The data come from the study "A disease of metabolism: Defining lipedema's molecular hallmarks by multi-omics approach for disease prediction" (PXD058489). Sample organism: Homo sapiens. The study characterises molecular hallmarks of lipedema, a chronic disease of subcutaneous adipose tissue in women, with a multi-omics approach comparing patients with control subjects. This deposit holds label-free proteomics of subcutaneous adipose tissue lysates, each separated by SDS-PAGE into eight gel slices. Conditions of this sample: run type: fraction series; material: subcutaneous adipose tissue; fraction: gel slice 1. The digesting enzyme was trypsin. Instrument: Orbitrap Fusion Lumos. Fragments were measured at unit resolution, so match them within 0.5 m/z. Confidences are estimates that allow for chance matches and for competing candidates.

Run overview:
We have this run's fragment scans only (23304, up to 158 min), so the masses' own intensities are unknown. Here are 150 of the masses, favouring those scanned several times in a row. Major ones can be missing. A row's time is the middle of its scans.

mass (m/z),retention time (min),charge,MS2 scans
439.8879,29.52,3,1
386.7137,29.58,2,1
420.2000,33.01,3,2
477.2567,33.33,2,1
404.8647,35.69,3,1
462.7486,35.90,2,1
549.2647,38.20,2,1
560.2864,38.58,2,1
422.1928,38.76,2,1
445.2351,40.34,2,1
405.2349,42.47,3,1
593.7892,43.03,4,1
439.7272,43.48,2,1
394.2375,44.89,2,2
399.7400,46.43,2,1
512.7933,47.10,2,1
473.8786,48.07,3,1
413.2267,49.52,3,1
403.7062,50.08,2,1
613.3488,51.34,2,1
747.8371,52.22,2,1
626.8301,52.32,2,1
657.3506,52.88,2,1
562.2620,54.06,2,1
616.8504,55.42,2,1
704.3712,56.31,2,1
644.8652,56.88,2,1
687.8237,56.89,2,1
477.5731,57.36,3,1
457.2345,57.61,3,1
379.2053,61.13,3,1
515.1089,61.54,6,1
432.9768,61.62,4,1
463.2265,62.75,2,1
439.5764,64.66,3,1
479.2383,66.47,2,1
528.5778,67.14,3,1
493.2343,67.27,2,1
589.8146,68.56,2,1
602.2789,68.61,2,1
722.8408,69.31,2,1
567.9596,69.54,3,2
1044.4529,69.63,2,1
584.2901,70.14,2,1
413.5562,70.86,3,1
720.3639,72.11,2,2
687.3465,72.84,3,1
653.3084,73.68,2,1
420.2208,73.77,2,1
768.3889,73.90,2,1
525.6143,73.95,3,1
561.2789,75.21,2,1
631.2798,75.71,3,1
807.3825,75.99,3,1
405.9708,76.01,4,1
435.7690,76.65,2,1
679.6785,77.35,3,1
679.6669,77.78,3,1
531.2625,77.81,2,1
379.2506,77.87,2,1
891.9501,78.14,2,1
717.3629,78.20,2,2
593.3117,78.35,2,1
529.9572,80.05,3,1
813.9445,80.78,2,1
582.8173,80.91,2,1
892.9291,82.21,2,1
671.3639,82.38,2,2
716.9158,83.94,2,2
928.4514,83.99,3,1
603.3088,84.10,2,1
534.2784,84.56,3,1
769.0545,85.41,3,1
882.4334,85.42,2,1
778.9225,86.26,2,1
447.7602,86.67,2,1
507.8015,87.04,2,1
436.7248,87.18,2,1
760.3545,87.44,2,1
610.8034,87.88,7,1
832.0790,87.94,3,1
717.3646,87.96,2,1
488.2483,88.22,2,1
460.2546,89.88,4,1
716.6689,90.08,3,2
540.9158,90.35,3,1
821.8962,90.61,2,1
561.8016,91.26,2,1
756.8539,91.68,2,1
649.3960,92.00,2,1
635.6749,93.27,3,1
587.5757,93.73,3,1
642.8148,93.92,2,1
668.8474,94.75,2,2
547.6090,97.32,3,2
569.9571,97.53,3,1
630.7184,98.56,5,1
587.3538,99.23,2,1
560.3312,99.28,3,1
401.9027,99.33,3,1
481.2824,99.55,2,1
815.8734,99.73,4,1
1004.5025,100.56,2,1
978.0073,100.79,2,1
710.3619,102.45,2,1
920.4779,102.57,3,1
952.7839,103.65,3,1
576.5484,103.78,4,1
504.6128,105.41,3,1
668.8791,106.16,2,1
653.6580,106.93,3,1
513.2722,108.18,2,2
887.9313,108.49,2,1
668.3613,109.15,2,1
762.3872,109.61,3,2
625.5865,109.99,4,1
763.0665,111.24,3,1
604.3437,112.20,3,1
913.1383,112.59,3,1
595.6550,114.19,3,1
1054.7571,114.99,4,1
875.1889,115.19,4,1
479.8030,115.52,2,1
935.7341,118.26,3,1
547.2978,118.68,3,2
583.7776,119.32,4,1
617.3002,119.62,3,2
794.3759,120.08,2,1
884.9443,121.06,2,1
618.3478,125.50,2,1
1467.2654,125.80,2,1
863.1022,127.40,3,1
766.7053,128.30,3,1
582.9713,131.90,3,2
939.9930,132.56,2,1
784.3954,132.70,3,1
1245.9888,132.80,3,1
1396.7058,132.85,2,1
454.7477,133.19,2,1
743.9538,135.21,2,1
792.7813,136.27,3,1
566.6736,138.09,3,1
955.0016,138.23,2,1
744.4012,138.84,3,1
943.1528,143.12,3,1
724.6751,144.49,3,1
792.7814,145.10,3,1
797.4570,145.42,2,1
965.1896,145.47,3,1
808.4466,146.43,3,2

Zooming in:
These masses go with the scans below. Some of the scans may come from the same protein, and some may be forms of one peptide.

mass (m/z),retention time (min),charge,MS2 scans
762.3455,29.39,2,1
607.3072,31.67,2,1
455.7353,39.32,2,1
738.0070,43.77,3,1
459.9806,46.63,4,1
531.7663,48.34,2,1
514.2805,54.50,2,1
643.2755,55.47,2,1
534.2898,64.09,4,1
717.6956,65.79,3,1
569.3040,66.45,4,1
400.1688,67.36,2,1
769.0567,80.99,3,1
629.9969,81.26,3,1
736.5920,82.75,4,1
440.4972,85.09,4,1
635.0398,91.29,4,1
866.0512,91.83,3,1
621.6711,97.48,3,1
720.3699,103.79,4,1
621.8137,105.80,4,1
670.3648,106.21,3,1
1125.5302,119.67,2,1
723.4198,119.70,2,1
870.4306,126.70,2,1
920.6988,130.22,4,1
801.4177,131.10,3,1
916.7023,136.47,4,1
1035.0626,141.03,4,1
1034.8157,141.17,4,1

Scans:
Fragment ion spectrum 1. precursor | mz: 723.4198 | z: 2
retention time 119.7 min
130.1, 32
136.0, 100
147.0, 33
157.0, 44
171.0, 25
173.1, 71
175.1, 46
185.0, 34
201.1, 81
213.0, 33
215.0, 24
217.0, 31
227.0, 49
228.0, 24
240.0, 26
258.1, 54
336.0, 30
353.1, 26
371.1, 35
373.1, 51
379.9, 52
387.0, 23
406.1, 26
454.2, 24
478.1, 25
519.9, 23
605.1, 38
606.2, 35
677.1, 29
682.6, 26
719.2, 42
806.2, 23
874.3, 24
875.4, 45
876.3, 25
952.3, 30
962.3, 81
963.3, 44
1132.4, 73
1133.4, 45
Ions assigned:
m/z 175.1: y1
m/z 406.1: y4
m/z 719.2: y7
m/z 875.4: y9
m/z 962.3: y10
m/z 1132.4: y12
m/z 201.1: b2
m/z 371.1: b4
m/z 157.0: y1-H2O
m/z 353.1: b4-H2O
m/z 173.1: a2
m/z 876.3: y9 iso1
m/z 963.3: y10 iso1
m/z 1133.4: y12 iso1
Candidate peptides: {"SLIGLSGVLTVGSSR": 0.99}

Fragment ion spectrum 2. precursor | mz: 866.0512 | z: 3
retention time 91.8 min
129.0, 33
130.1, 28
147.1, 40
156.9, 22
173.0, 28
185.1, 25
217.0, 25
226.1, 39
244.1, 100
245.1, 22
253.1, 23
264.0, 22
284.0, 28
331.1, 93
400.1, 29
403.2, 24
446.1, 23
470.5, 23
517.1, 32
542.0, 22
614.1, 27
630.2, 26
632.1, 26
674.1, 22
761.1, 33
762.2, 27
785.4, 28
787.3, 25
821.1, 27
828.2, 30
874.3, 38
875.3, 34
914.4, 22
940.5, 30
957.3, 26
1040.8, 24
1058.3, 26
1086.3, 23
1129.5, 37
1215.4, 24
Ions assigned:
m/z 147.1: y1
m/z 244.1: y2
m/z 331.1: y3
m/z 517.1: y5
m/z 632.1: y6
m/z 761.1: y7
m/z 874.3: y8
m/z 828.2: b7
m/z 957.3: b8
m/z 1129.5: b10
m/z 1040.8: b18^2+
m/z 129.0: y1-H2O
m/z 226.1: y2-H2O
m/z 614.1: y6-H2O
m/z 630.2: b11^2+ or a5
Candidate peptides: {"[Carbamyl]-SKDHFGLEGDEESTM[Oxidation]LEDSVSPK": 0.30, "SK[Carbamyl]DHFGLEGDEESTM[Oxidation]LEDSVSPK": 0.25}
The fragments leave the site open.

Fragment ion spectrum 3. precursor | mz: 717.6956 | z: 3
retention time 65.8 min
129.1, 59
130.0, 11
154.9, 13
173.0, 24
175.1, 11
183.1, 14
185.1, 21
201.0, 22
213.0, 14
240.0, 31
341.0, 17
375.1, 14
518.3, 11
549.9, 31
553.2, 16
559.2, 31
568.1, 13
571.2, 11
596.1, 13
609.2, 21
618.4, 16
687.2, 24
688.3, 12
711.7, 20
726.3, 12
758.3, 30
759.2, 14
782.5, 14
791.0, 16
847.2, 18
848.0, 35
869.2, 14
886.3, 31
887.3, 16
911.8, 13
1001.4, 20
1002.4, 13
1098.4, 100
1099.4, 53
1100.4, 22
Ions assigned:
m/z 175.1: y1
m/z 375.1: y3
m/z 559.2: y5
m/z 687.2: y6
m/z 758.3: y7
m/z 886.3: y8
m/z 1001.4: y9
m/z 1098.4: y10
m/z 549.9: y10^2+
m/z 618.4: y11^2+
m/z 726.3: y13^2+
m/z 791.0: y14^2+
m/z 847.2: y15^2+
m/z 911.8: y16^2+
m/z 201.0: b2
m/z 571.2: b5
m/z 609.2: y11-H2O^2+
m/z 553.2: b5-H2O
m/z 518.3: b9-H2O^2+
m/z 173.0: a2
m/z 711.7: p-H2O^3+
m/z 688.3: y6 iso1
m/z 759.2: y7 iso1
m/z 887.3: y8 iso1
m/z 1002.4: y9 iso1
m/z 1099.4: y10 iso1
Candidate peptides: {"EAEKLESEHPDQAQAILSR": 0.99}

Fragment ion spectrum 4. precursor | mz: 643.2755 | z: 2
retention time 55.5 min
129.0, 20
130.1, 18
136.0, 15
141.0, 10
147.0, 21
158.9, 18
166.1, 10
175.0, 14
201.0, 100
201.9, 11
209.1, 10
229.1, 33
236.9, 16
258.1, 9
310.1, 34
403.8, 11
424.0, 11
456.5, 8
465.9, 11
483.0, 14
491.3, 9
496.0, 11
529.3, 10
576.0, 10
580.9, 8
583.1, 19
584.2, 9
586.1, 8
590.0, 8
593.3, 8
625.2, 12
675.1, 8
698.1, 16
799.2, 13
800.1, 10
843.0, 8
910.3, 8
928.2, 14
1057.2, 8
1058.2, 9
Ions assigned:
m/z 147.0: y1
m/z 310.1: y2
m/z 496.0: y4
m/z 583.1: y5
m/z 698.1: y6
m/z 799.2: y7
m/z 928.2: y8
m/z 1057.2: y9
m/z 529.3: y9^2+
m/z 586.1: y10^2+
m/z 229.1: b2
m/z 129.0: y1-H2O
m/z 910.3: y8-H2O
m/z 201.0: a2
m/z 675.1: a6
m/z 136.0: Y immonium
m/z 584.2: y5 iso1
Candidate peptides: {"DLEETDSGEYK": 0.99}

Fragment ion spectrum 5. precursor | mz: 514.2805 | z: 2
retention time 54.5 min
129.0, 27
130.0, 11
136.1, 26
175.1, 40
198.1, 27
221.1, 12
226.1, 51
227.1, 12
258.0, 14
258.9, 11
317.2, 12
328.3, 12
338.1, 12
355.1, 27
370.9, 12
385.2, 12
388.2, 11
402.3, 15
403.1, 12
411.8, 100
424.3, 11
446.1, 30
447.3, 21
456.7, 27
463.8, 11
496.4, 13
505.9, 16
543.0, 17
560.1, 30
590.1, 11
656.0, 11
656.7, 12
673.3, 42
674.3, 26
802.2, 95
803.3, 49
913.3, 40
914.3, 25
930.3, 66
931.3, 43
Ions assigned:
m/z 388.2: y3
m/z 560.1: y5
m/z 802.2: y7
m/z 226.1: b2
m/z 129.0: y1-H2O
m/z 198.1: a2
m/z 803.3: y7 iso1
Candidate peptides: {"QPQNGDLKK": 0.65}

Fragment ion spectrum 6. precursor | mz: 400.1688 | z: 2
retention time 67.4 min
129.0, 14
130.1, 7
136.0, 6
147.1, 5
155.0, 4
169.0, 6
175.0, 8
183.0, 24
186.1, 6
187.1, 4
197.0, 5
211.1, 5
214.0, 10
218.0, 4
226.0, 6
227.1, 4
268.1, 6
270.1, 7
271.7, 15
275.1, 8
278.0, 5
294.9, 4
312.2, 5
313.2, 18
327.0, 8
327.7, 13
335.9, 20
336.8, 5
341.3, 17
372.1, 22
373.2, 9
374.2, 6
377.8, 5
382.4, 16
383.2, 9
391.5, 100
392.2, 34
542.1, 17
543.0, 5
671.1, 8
Ions assigned:
m/z 147.1: y1
m/z 372.1: y6^2+
m/z 129.0: b2
m/z 391.5: p-H2O^2+
Candidate peptides: {"GAFDDM[Oxidation]K": 0.90}

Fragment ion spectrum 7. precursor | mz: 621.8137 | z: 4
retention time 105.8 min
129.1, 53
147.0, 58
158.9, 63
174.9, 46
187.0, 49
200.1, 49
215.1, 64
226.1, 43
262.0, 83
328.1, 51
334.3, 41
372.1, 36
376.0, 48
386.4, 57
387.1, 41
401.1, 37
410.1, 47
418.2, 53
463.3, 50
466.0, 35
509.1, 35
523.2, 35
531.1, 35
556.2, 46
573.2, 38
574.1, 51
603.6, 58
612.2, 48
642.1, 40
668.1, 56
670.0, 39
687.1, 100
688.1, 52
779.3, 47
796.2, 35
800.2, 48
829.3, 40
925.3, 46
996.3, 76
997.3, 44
Ions assigned:
m/z 147.0: y1
m/z 418.2: y4
m/z 531.1: y5
m/z 796.2: y7
m/z 925.3: y8
m/z 996.3: y9
m/z 612.2: y11^2+
m/z 410.1: b4
m/z 573.2: b5
m/z 687.1: b6
m/z 800.2: b7
m/z 779.3: y14^2+ or y7-NH3
m/z 688.1: b6 iso1
m/z 997.3: y9 iso1
Candidate peptides: {"SNAHYNLQN[Deamidated]AFNLAEQHLGLTK": 0.65, "SNAHYNLQ[Deamidated]NAFNLAEQHLGLTK": 0.10, "SNAHYNLQNAFN[Deamidated]LAEQHLGLTK": 0.10}
The fragments leave the site open.

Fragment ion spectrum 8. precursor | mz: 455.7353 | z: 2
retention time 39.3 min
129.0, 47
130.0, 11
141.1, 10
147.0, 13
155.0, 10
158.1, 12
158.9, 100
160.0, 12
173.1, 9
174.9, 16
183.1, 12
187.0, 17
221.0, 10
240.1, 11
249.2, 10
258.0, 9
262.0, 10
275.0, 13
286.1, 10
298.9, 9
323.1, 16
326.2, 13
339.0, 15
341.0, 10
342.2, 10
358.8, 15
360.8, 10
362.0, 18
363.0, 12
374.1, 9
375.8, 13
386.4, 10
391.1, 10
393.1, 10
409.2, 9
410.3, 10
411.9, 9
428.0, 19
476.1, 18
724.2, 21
Ions assigned:
m/z 147.0: y1
m/z 275.0: y2
m/z 362.0: y3
m/z 476.1: y4
m/z 724.2: y6
m/z 187.0: b2
m/z 129.0: y1-H2O
m/z 258.0: y2-NH3
m/z 158.9: a2
Candidate peptides: {"SVTFNSQK": 0.99}

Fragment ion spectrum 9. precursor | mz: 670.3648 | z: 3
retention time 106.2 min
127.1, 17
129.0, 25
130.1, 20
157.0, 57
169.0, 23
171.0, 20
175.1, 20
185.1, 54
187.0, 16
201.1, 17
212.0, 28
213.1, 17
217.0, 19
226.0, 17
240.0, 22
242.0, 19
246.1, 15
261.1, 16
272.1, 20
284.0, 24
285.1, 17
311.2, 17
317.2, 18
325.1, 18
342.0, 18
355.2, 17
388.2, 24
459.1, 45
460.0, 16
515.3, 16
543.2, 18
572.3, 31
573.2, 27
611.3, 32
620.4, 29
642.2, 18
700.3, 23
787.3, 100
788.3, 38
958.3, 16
Ions assigned:
m/z 175.1: y1
m/z 246.1: y2
m/z 317.2: y3
m/z 388.2: y4
m/z 459.1: y5
m/z 572.3: y6
m/z 700.3: y7
m/z 787.3: y8
m/z 958.3: y9
m/z 642.2: y12^2+
m/z 185.1: b2
m/z 272.1: b3
m/z 355.2: b4-H2O
m/z 157.0: y1-H2O or a2
m/z 460.0: y5 iso1
m/z 788.3: y8 iso1
Candidate peptides: {"ALSTDPAAPNLK[Carbamyl]SQLAAAAR": 0.90}

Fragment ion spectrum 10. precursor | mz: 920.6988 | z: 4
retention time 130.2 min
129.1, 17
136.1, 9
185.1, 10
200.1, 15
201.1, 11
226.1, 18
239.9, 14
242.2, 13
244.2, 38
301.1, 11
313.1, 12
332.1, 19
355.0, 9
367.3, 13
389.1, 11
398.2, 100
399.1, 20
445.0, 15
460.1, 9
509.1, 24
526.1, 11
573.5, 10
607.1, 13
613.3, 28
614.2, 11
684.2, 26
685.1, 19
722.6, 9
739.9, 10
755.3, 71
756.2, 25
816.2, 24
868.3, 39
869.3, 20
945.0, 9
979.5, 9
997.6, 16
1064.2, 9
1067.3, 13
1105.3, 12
Ions assigned:
m/z 244.2: y2
m/z 301.1: y3
m/z 398.2: y4
m/z 526.1: y5
m/z 613.3: y6
m/z 684.2: y7
m/z 755.3: y8
m/z 868.3: y9
m/z 1067.3: y11
m/z 185.1: b2
m/z 332.1: b3
m/z 445.0: b4
m/z 816.2: b7
m/z 226.1: y2-H2O
m/z 509.1: y5-NH3
m/z 979.5: y10-NH3
m/z 399.1: y4 iso1
m/z 614.2: y6 iso1
m/z 756.2: y8 iso1
m/z 869.3: y9 iso1
Candidate peptides: {"LAM[Oxidation]LQNELEGLGDIFHPM[Oxidation]NAEEQAQLAASQPGPK": 0.90}

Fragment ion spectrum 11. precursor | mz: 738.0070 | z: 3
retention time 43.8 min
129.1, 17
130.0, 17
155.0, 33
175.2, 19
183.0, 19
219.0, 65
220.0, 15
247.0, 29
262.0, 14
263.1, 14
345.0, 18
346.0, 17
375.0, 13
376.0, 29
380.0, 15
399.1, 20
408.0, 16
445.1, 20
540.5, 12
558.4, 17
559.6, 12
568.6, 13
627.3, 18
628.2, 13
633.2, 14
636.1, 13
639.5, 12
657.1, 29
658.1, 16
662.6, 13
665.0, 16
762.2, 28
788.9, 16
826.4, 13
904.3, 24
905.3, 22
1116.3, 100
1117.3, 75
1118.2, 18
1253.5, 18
Ions assigned:
m/z 175.2: y1
m/z 904.3: y7
m/z 1116.3: y9
m/z 1253.5: y10
m/z 627.3: y10^2+
m/z 662.6: y11^2+
m/z 762.2: y14^2+
m/z 247.0: b2
m/z 376.0: b3
m/z 445.1: b9^2+
m/z 219.0: a2
m/z 345.0: b6^2+ or y5^2+
m/z 1117.3: y9 iso1
Candidate peptides: {"M[Oxidation]VEAAK[Carbamyl]GAAAHPDSEEQQQR": 0.35}

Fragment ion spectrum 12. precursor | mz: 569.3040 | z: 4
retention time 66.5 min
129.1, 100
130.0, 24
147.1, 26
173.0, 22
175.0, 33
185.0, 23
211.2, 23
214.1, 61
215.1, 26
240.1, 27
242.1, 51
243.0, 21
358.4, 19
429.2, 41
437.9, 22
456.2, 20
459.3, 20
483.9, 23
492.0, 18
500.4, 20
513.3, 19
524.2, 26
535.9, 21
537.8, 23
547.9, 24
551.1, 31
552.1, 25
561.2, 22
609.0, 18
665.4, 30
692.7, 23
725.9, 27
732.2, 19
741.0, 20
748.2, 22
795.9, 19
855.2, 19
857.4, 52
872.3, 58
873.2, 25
Ions assigned:
m/z 147.1: y1
m/z 872.3: y8
m/z 609.0: y11^2+
m/z 665.4: y12^2+
m/z 500.4: b4
m/z 129.1: y1-H2O
m/z 873.2: y8 iso1
Candidate peptides: {"IEKEGM[Oxidation]QLISEKPETEAVVK": 0.90}

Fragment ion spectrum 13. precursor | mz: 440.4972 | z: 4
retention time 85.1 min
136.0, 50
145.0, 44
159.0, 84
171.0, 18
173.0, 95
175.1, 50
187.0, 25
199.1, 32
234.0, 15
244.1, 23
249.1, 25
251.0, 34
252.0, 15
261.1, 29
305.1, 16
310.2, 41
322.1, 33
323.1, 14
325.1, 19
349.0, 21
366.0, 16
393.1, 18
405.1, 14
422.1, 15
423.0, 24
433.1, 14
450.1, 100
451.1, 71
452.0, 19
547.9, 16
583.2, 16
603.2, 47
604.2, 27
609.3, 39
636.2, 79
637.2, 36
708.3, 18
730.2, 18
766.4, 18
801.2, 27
Ions assigned:
m/z 175.1: y1
m/z 173.0: y3^2+
m/z 583.2: y5
m/z 730.2: y6
m/z 801.2: y7
m/z 251.0: b2
m/z 322.1: b3
m/z 708.3: b13^2+
m/z 433.1: b4-H2O
m/z 423.0: b8^2+ or a4
Candidate peptides: {"LHAEPVPTLAFTHVAR": 0.99}

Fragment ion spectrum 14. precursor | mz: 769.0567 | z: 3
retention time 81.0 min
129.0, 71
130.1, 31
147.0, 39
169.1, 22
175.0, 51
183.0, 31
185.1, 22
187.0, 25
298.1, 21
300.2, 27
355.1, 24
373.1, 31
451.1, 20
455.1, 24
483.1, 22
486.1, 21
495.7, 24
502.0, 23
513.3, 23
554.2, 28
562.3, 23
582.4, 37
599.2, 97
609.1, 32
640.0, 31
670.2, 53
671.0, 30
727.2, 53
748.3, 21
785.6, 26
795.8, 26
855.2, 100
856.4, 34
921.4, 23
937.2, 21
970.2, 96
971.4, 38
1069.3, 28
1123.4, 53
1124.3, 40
Ions assigned:
m/z 175.0: y1
m/z 502.0: y6
m/z 599.2: y7
m/z 300.2: y7^2+
m/z 727.2: y9
m/z 855.2: y11
m/z 486.1: y12^2+
m/z 1069.3: y13
m/z 373.1: b3
m/z 187.0: b3^2+
m/z 937.2: b9
m/z 1123.4: b11
m/z 562.3: b11^2+
m/z 670.2: y8 or b6
m/z 856.4: y11 iso1
m/z 1124.3: b11 iso1
Candidate peptides: {"ESRPAEVPAEGLVN[Deamidated]GAGAPGGGGVR": 0.40}

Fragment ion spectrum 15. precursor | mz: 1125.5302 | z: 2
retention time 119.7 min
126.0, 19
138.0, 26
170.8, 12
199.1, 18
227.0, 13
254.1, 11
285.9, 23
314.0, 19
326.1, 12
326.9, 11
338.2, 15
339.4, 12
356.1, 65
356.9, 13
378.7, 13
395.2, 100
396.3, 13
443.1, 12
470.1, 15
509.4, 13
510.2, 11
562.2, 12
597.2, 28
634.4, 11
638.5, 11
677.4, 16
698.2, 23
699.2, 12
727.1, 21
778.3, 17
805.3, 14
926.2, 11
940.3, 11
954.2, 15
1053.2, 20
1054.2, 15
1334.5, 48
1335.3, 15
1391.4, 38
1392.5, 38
Ions assigned:
m/z 395.2: y3
m/z 510.2: y4
m/z 597.2: y5
m/z 698.2: y6
m/z 1053.2: y9
m/z 1334.5: y12
m/z 1391.4: y13
m/z 285.9: b3-H2O
m/z 470.1: b5-H2O
m/z 396.3: y3 iso1
m/z 699.2: y6 iso1
m/z 1054.2: y9 iso1
m/z 1335.3: y12 iso1
m/z 1392.5: y13 iso1
Candidate peptides: {"SN[Deamidated]TSPEELGPLANQLTSDYGR": 0.55, "SNTSPEELGPLANQ[Deamidated]LTSDYGR": 0.20, "SNTSPEELGPLAN[Deamidated]QLTSDYGR": 0.15}
The fragments leave the site open.

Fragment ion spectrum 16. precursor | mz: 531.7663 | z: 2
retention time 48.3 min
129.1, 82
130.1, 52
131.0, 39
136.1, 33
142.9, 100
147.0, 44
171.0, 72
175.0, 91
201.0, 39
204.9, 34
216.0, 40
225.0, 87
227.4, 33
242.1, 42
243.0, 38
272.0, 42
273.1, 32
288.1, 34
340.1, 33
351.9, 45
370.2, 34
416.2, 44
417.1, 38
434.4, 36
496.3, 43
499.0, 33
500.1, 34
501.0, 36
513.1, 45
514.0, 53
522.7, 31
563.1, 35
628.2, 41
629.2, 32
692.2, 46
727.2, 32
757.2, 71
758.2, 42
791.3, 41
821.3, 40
Ions assigned:
m/z 175.0: y1
m/z 288.1: y2
m/z 416.2: y3
m/z 563.1: y4
m/z 692.2: y5
m/z 791.3: y6
m/z 496.3: y8^2+
m/z 142.9: b2
m/z 272.0: b3
m/z 500.1: b5
m/z 757.2: b7-H2O
m/z 522.7: p-H2O^2+
m/z 758.2: b7-H2O iso1
Candidate peptides: {"AAEVEM[Oxidation]QLR": 0.95}

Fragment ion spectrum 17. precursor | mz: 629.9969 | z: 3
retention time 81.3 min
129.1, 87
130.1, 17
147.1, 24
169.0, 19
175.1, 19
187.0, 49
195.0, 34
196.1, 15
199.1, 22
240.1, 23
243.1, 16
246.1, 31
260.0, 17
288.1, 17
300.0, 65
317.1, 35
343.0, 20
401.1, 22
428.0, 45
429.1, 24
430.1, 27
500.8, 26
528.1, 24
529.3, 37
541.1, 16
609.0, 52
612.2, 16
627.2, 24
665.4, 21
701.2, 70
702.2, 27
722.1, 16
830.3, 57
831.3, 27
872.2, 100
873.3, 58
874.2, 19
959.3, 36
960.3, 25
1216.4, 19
Against scan 12, this peptide measures about 386.22 Da lighter. Shared peaks include scan 12's y1, y8, y11^2+ and y12^2+.
Ions assigned:
m/z 147.1: y1
m/z 246.1: y2
m/z 872.2: y8
m/z 500.8: y9^2+
m/z 1216.4: y11
m/z 609.0: y11^2+
m/z 665.4: y12^2+
m/z 722.1: y13^2+
m/z 187.0: b2
m/z 129.1: y1-H2O
m/z 528.1: y5-NH3
m/z 169.0: b2-H2O
m/z 300.0: b3-H2O
m/z 541.1: b5-H2O
m/z 428.0: b4-H2O or y8-H2O^2+
m/z 873.3: y8 iso1
Candidate peptides: {"EGMQLISEKPETEAVVK": 0.99}

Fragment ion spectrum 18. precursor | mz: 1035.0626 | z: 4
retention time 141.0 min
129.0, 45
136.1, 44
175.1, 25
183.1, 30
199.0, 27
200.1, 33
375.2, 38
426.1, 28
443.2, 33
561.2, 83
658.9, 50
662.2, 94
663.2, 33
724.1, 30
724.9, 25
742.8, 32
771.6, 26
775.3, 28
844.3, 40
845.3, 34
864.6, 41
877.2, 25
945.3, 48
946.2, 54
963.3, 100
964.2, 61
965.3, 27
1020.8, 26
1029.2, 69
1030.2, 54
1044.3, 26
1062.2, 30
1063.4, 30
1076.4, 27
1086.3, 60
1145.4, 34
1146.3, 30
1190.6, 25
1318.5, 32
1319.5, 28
Ions assigned:
m/z 175.1: y1
m/z 561.2: y5
m/z 662.2: y6
m/z 775.3: y7
m/z 963.3: y9
m/z 1062.2: y10
m/z 1190.6: y11
m/z 1318.5: y13
m/z 200.1: b2
m/z 443.2: b4
m/z 658.9: b12^2+
m/z 771.6: b14^2+
m/z 864.6: b16^2+
m/z 1029.2: b19^2+
m/z 1086.3: b20^2+
m/z 1044.3: y10-H2O
m/z 183.1: b2-NH3
m/z 426.1: b4-NH3
m/z 1076.4: a10
m/z 1020.8: b19-NH3^2+ or b19-H2O^2+
m/z 136.1: Y immonium
m/z 663.2: y6 iso1
m/z 964.2: y9 iso1
m/z 1319.5: y13 iso1
Candidate peptides: {"AKNEPVDRPPVLLIANSQN[Deamidated]ILATYLSGAQVSTITPTSTR": 0.45, "AKNEPVDRPPVLLIAN[Deamidated]SQNILATYLSGAQVSTITPTSTR": 0.20, "AKNEPVDRPPVLLIANSQ[Deamidated]NILATYLSGAQVSTITPTSTR": 0.10, "AKNEPVDRPPVLLIANSQNILATYLSGAQVSTITPTSTR via the M+1 peak": 0.05}

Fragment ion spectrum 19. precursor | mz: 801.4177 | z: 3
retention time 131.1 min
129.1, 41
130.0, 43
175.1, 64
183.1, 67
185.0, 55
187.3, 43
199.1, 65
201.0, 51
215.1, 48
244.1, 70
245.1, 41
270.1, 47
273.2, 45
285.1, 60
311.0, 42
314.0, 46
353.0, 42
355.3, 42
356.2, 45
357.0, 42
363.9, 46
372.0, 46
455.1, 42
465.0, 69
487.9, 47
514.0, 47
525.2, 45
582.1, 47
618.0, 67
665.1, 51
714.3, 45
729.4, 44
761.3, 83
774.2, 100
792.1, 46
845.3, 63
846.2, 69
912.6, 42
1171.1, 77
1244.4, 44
Ions assigned:
m/z 175.1: y1
m/z 244.1: y4^2+
m/z 618.0: y5
m/z 774.2: y7
m/z 845.3: y8
m/z 1244.4: y12
m/z 273.2: b2
m/z 372.0: b3
m/z 665.1: b12^2+
Candidate peptides: {"[Carbamyl]-TKVIESTQDLGNDLAGVMALQR": 0.20, "TK[Carbamyl]VIESTQDLGNDLAGVMALQR": 0.20}
The fragments leave the site open.

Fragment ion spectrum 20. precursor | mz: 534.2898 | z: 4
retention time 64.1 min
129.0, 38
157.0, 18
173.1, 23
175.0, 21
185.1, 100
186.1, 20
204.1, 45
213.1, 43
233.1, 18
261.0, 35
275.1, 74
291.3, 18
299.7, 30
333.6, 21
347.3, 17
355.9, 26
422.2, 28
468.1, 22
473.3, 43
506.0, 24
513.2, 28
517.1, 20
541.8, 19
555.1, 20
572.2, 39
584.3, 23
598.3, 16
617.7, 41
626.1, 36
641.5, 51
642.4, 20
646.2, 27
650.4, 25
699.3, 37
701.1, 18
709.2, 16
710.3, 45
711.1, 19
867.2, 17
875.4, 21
Ions assigned:
m/z 175.0: y1
m/z 173.1: y3^2+
m/z 473.3: y4
m/z 572.2: y5
m/z 709.2: y6
m/z 541.8: y11^2+
m/z 710.3: y14^2+
m/z 875.4: y18^2+
m/z 584.3: y18^3+
m/z 617.7: y19^3+
m/z 213.1: b2
m/z 157.0: y1-H2O
m/z 185.1: a2
m/z 555.1: y17^3+ or y5-NH3
m/z 598.3: y12^2+ or b7-H2O
m/z 641.5: y20^3+ or y13^2+
Candidate peptides: {"VLATSSGVHSLASGTGHVQVAR": 0.99}

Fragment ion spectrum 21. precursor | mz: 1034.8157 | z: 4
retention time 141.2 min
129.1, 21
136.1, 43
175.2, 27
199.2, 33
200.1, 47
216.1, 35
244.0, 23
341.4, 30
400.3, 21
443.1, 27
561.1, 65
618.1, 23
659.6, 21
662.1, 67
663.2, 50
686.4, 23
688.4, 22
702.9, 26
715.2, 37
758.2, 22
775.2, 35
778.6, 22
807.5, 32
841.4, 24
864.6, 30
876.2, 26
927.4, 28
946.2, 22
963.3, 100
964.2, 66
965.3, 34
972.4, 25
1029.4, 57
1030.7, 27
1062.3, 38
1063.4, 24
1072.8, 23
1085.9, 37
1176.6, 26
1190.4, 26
Ions assigned:
m/z 561.1: y5
m/z 662.1: y6
m/z 775.2: y7
m/z 876.2: y8
m/z 963.3: y9
m/z 1062.3: y10
m/z 1190.4: y11
m/z 659.6: y13^2+
m/z 841.4: y16^2+
m/z 927.4: y18^2+
m/z 200.1: b2
m/z 443.1: b4
m/z 715.2: b13^2+
m/z 807.5: b15^2+
m/z 864.6: b16^2+
m/z 972.4: b18^2+
m/z 1029.4: b19^2+
m/z 686.4: b19^3+
m/z 1085.9: b20^2+
m/z 758.2: y7-NH3
m/z 946.2: y9-NH3
m/z 136.1: Y immonium
m/z 964.2: y9 iso1
m/z 1063.4: y10 iso1
Candidate peptides: {"AKNEPVDRPPVLLIANSQNILATYLSGAQVSTITPTSTR": 0.99}

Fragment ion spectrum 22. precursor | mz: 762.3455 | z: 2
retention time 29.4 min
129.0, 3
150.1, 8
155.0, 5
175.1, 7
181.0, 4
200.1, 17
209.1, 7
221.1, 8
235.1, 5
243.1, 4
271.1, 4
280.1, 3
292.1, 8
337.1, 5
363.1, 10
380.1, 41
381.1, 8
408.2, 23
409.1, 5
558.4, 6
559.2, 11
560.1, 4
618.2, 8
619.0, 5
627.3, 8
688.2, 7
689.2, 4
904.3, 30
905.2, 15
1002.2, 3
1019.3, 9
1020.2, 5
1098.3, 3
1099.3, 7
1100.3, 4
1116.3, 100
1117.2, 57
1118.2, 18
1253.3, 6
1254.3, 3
Ions assigned:
m/z 175.1: y1
m/z 559.2: y4
m/z 688.2: y5
m/z 904.3: y7
m/z 1019.3: y8
m/z 1116.3: y9
m/z 1253.3: y10
m/z 627.3: y10^2+
m/z 129.0: b2
m/z 200.1: b3
m/z 271.1: b4
m/z 408.2: b5
m/z 1002.2: y8-NH3
m/z 1098.3: y9-H2O
m/z 1099.3: y9-NH3
m/z 618.2: y10-H2O^2+
m/z 243.1: a4
m/z 380.1: a5
m/z 409.1: b5 iso1
m/z 560.1: y4 iso1
m/z 905.2: y7 iso1
m/z 1020.2: y8 iso1
m/z 1100.3: y9-NH3 iso1
m/z 1117.2: y9 iso1
m/z 1254.3: y10 iso1
Candidate peptides: {"GAAAHPDSEEQQQR": 0.99}

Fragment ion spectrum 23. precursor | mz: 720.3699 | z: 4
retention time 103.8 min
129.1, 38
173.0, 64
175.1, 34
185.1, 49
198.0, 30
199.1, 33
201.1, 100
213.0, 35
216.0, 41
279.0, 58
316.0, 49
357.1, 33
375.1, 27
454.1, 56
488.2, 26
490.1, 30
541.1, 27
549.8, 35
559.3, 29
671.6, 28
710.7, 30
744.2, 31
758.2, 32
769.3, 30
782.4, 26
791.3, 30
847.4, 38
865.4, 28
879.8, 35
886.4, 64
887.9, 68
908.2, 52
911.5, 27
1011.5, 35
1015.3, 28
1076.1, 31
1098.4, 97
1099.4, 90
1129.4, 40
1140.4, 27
Compared with scan 3, this peptide measures about 727.39 Da heavier. Recurring here: scan 3's y5, y7, y8, y10, y10^2+, y14^2+, y15^2+ and y16^2+.
Ions assigned:
m/z 175.1: y1
m/z 375.1: y3
m/z 488.2: y4
m/z 559.3: y5
m/z 758.2: y7
m/z 886.4: y8
m/z 1098.4: y10
m/z 549.8: y10^2+
m/z 791.3: y14^2+
m/z 847.4: y15^2+
m/z 911.5: y16^2+
m/z 1011.5: y18^2+
m/z 1076.1: y19^2+
m/z 201.1: b2
m/z 316.0: b3
m/z 173.0: a2
m/z 782.4: y14-NH3^2+ or y14-H2O^2+
Candidate peptides: {"LSDLQK[Carbamyl]EAEKLESEHPDQAQAILSR": 0.85}

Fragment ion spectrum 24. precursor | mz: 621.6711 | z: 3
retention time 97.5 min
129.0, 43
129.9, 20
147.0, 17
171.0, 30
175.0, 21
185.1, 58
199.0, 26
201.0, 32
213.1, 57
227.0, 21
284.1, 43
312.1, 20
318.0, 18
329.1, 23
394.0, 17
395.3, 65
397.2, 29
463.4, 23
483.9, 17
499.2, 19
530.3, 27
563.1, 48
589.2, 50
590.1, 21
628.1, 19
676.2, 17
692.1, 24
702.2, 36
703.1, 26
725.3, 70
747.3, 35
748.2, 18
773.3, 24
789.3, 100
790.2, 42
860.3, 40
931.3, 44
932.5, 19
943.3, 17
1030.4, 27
Ions assigned:
m/z 147.0: y1
m/z 563.1: y5
m/z 692.1: y6
m/z 789.3: y7
m/z 395.3: y7^2+
m/z 589.2: b5
m/z 702.2: b6
m/z 773.3: b7
m/z 129.0: y1-H2O
m/z 590.1: b5 iso1
m/z 790.2: y7 iso1
Candidate peptides: {"KEM[Oxidation]ALLATSLPEGIM[Oxidation]VK": 0.99}

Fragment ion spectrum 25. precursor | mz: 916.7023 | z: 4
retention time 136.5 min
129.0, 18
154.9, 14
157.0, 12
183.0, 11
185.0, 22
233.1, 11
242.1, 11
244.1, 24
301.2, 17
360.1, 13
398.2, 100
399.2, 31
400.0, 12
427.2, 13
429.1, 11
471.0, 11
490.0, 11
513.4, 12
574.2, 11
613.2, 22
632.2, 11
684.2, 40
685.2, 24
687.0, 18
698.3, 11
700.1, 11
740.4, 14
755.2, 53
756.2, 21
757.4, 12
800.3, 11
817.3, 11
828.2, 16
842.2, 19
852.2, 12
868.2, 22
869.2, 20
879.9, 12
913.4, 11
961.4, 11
Compared with scan 10, this peptide measures about 15.99 Da lighter. The peaks in common include scan 10's b2, y2, y3, y4, y6, y7, y8 and y9. Shifted by that mass: scan 10's b4 to 429.1, b7 to 800.3.
Ions assigned:
m/z 244.1: y2
m/z 301.2: y3
m/z 398.2: y4
m/z 613.2: y6
m/z 684.2: y7
m/z 755.2: y8
m/z 868.2: y9
m/z 185.0: b2
m/z 429.1: b4
m/z 800.3: b7
m/z 913.4: b8
m/z 129.0: y1-H2O
m/z 157.0: a2
m/z 399.2: y4 iso1
m/z 756.2: y8 iso1
Candidate peptides: {"LAMLQNELEGLGDIFHPM[Oxidation]NAEEQAQLAASQPGPK": 0.85, "LAM[Oxidation]LQNELEGLGDIFHPMNAEEQAQLAASQPGPK": 0.05}
The fragments leave the site open.

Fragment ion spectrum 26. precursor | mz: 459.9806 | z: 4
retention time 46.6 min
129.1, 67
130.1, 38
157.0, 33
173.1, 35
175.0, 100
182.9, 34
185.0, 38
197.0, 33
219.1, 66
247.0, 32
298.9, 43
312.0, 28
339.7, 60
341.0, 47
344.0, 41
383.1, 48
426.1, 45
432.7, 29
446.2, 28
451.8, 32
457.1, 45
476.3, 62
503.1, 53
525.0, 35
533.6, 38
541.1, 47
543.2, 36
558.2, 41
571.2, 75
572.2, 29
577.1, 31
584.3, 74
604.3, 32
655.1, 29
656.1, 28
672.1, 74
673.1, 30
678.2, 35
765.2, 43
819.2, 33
Ions assigned:
m/z 175.0: y1
m/z 312.0: y2
m/z 426.1: y3
m/z 541.1: y4
m/z 678.2: y5
m/z 765.2: y6
m/z 476.3: y8^2+
m/z 533.6: y9^2+
m/z 584.3: y10^2+
m/z 432.7: b12^3+
Candidate peptides: {"KVMVIVTDGESHDNHR": 0.99}

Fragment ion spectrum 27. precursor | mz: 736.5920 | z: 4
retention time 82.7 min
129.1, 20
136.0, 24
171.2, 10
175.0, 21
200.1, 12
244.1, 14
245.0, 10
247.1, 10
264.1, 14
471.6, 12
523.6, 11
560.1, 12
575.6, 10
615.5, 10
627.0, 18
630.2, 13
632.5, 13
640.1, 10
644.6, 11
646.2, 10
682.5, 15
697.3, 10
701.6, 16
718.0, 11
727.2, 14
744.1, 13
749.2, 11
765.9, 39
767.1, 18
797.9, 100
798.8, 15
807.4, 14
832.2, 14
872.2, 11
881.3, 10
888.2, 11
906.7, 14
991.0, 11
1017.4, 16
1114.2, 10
Ions assigned:
m/z 175.0: y1
m/z 832.2: y7
m/z 797.9: y14^2+
m/z 881.3: y24^3+
m/z 872.2: b18^2+
m/z 991.0: b20-H2O^2+
Candidate peptides: {"SGASGPENFQVGSMPPAQQQITSGQM[Oxidation]HR": 0.90}

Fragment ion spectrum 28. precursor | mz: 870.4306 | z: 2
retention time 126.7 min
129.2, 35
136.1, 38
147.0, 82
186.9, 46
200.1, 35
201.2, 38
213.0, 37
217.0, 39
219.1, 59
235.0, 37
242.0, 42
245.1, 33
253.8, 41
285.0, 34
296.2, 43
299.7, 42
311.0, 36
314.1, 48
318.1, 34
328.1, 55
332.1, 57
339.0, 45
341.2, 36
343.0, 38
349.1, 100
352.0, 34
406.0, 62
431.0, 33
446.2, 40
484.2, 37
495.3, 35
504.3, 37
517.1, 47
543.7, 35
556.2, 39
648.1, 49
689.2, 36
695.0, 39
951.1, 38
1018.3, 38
Ions assigned:
m/z 147.0: y1
m/z 406.0: y4
m/z 349.1: y3 or b3
Candidate peptides: {"NSM[Oxidation]VLDVAFVLEGSDK": 0.90}

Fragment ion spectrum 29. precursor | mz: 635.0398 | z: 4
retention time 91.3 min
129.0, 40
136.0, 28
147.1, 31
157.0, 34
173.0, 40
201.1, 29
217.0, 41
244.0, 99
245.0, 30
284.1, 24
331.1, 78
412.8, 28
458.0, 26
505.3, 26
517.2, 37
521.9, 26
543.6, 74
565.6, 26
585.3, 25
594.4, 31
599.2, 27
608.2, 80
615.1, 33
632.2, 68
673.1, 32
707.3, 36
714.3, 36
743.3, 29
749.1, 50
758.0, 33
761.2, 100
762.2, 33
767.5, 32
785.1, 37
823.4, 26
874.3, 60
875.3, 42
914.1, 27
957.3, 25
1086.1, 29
Ions assigned:
m/z 147.1: y1
m/z 244.0: y2
m/z 331.1: y3
m/z 517.2: y5
m/z 632.2: y6
m/z 761.2: y7
m/z 874.3: y8
m/z 615.1: b5
m/z 785.1: b7
m/z 914.1: b8
m/z 458.0: b8^2+
m/z 543.6: b10^2+
m/z 608.2: b11^2+
m/z 673.1: b12^2+
m/z 129.0: y1-H2O
m/z 743.3: y7-H2O
m/z 599.2: b11-H2O^2+
m/z 823.4: b15-H2O^2+
m/z 762.2: y7 iso1
m/z 875.3: y8 iso1
Candidate peptides: {"SKDHFGLEGDEESTMLEDSVSPK": 0.99}

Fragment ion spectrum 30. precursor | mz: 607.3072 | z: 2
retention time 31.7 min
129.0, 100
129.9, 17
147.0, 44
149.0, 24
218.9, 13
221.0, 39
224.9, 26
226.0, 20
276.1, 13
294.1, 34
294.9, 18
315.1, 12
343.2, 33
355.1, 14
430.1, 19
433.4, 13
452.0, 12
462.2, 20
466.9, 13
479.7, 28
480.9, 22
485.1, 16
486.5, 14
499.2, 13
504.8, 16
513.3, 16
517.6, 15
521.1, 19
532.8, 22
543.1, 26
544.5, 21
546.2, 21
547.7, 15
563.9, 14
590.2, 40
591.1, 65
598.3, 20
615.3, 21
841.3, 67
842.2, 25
Ions assigned:
m/z 147.0: y1
m/z 343.2: y3
m/z 430.1: y4
m/z 615.3: y6
m/z 841.3: y8
m/z 129.0: y1-H2O
m/z 355.1: b3-H2O
m/z 485.1: y9^2+ or b9^2+
m/z 598.3: p-H2O^2+
m/z 842.2: y8 iso1
Candidate peptides: {"EDKPEGQSPVK": 0.99}

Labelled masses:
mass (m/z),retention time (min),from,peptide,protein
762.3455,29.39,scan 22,GAAAHPDSEEQQQR,TLN1
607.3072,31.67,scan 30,EDKPEGQSPVK,UBE2O
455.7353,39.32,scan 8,SVTFNSQK,SIGLEC1
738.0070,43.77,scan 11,M[Oxidation]VEAAK[Carbamyl]GAAAHPDSEEQQQR (only a guess),"TLN1, if the peptide is right"
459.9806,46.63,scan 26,KVMVIVTDGESHDNHR,ITGA1
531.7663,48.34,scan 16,AAEVEM[Oxidation]QLR,EHBP1L1
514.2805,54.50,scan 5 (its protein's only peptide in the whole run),QPQNGDLKK (uncertain),"PHF21B, if the peptide is right (rests on one peptide)"
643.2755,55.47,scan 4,DLEETDSGEYK,SIGLEC1
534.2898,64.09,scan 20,VLATSSGVHSLASGTGHVQVAR,SIGLEC1
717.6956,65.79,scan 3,EAEKLESEHPDQAQAILSR,SPTBN1
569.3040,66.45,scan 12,IEKEGM[Oxidation]QLISEKPETEAVVK,SPTBN1
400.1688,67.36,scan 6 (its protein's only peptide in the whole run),GAFDDM[Oxidation]K,SLIT1 (rests on one peptide)
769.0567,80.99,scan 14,ESRPAEVPAEGLVN[Deamidated]GAGAPGGGGVR (only a guess),"EHBP1L1, if the peptide is right"
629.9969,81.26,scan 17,EGMQLISEKPETEAVVK,SPTBN1
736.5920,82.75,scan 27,SGASGPENFQVGSMPPAQQQITSGQM[Oxidation]HR,TLN1
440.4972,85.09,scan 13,LHAEPVPTLAFTHVAR,SIGLEC1
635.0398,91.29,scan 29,SKDHFGLEGDEESTMLEDSVSPK,TLN1
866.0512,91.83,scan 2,[Carbamyl]-SKDHFGLEGDEESTM[Oxidation]LEDSVSPK (only a guess),"TLN1, if the peptide is right"
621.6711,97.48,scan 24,KEM[Oxidation]ALLATSLPEGIM[Oxidation]VK,UBE2O
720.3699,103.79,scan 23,LSDLQK[Carbamyl]EAEKLESEHPDQAQAILSR,SPTBN1
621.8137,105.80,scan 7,SNAHYNLQN[Deamidated]AFNLAEQHLGLTK (site uncertain),SPTBN1
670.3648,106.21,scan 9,ALSTDPAAPNLK[Carbamyl]SQLAAAAR,TLN1
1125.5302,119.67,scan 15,SN[Deamidated]TSPEELGPLANQLTSDYGR (site uncertain),TLN1
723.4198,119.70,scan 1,SLIGLSGVLTVGSSR,STAB1
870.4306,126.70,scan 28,NSM[Oxidation]VLDVAFVLEGSDK,VWF
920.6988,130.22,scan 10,LAM[Oxidation]LQNELEGLGDIFHPM[Oxidation]NAEEQAQLAASQPGPK,PLIN4
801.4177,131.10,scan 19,[Carbamyl]-TKVIESTQDLGNDLAGVMALQR (only a guess),"SPTBN1, if the peptide is right"
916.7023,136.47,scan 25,LAMLQNELEGLGDIFHPM[Oxidation]NAEEQAQLAASQPGPK (site uncertain),PLIN4
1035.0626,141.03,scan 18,AKNEPVDRPPVLLIANSQN[Deamidated]ILATYLSGAQVSTITPTSTR (modification uncertain),LRP1
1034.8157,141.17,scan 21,AKNEPVDRPPVLLIANSQNILATYLSGAQVSTITPTSTR,LRP1

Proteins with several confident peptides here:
- Scans 3, 7, 12, 17 and 23: 5 peptides of Spectrin beta chain, non-erythrocytic 1 (SPTBN1, Q01082). These scans cover residues 228-249, 1012-1036 and 1333-1352 of its 2364 residues. Scan 19 may belong here too.
- Scans 4, 8, 13 and 20: 4 peptides of Sialoadhesin (SIGLEC1, Q9BZZ2). These scans cover residues 183-190, 480-490, 1385-1406 and 1488-1503 of its 1709 residues.
- Scans 9, 15, 22, 27 and 29: 5 peptides of Talin-1 (TLN1, Q9Y490). These scans cover residues 405-427, 455-482, 876-889, 1321-1340 and 1875-1895 of its 2541 residues. Scans 2 and 11 may belong here too.
- Scans 24 and 30: 2 peptides of (E3-independent) E2 ubiquitin-conjugating enzyme (UBE2O, Q9C0C9). These scans cover residues 889-899 and 960-976 of its 1292 residues.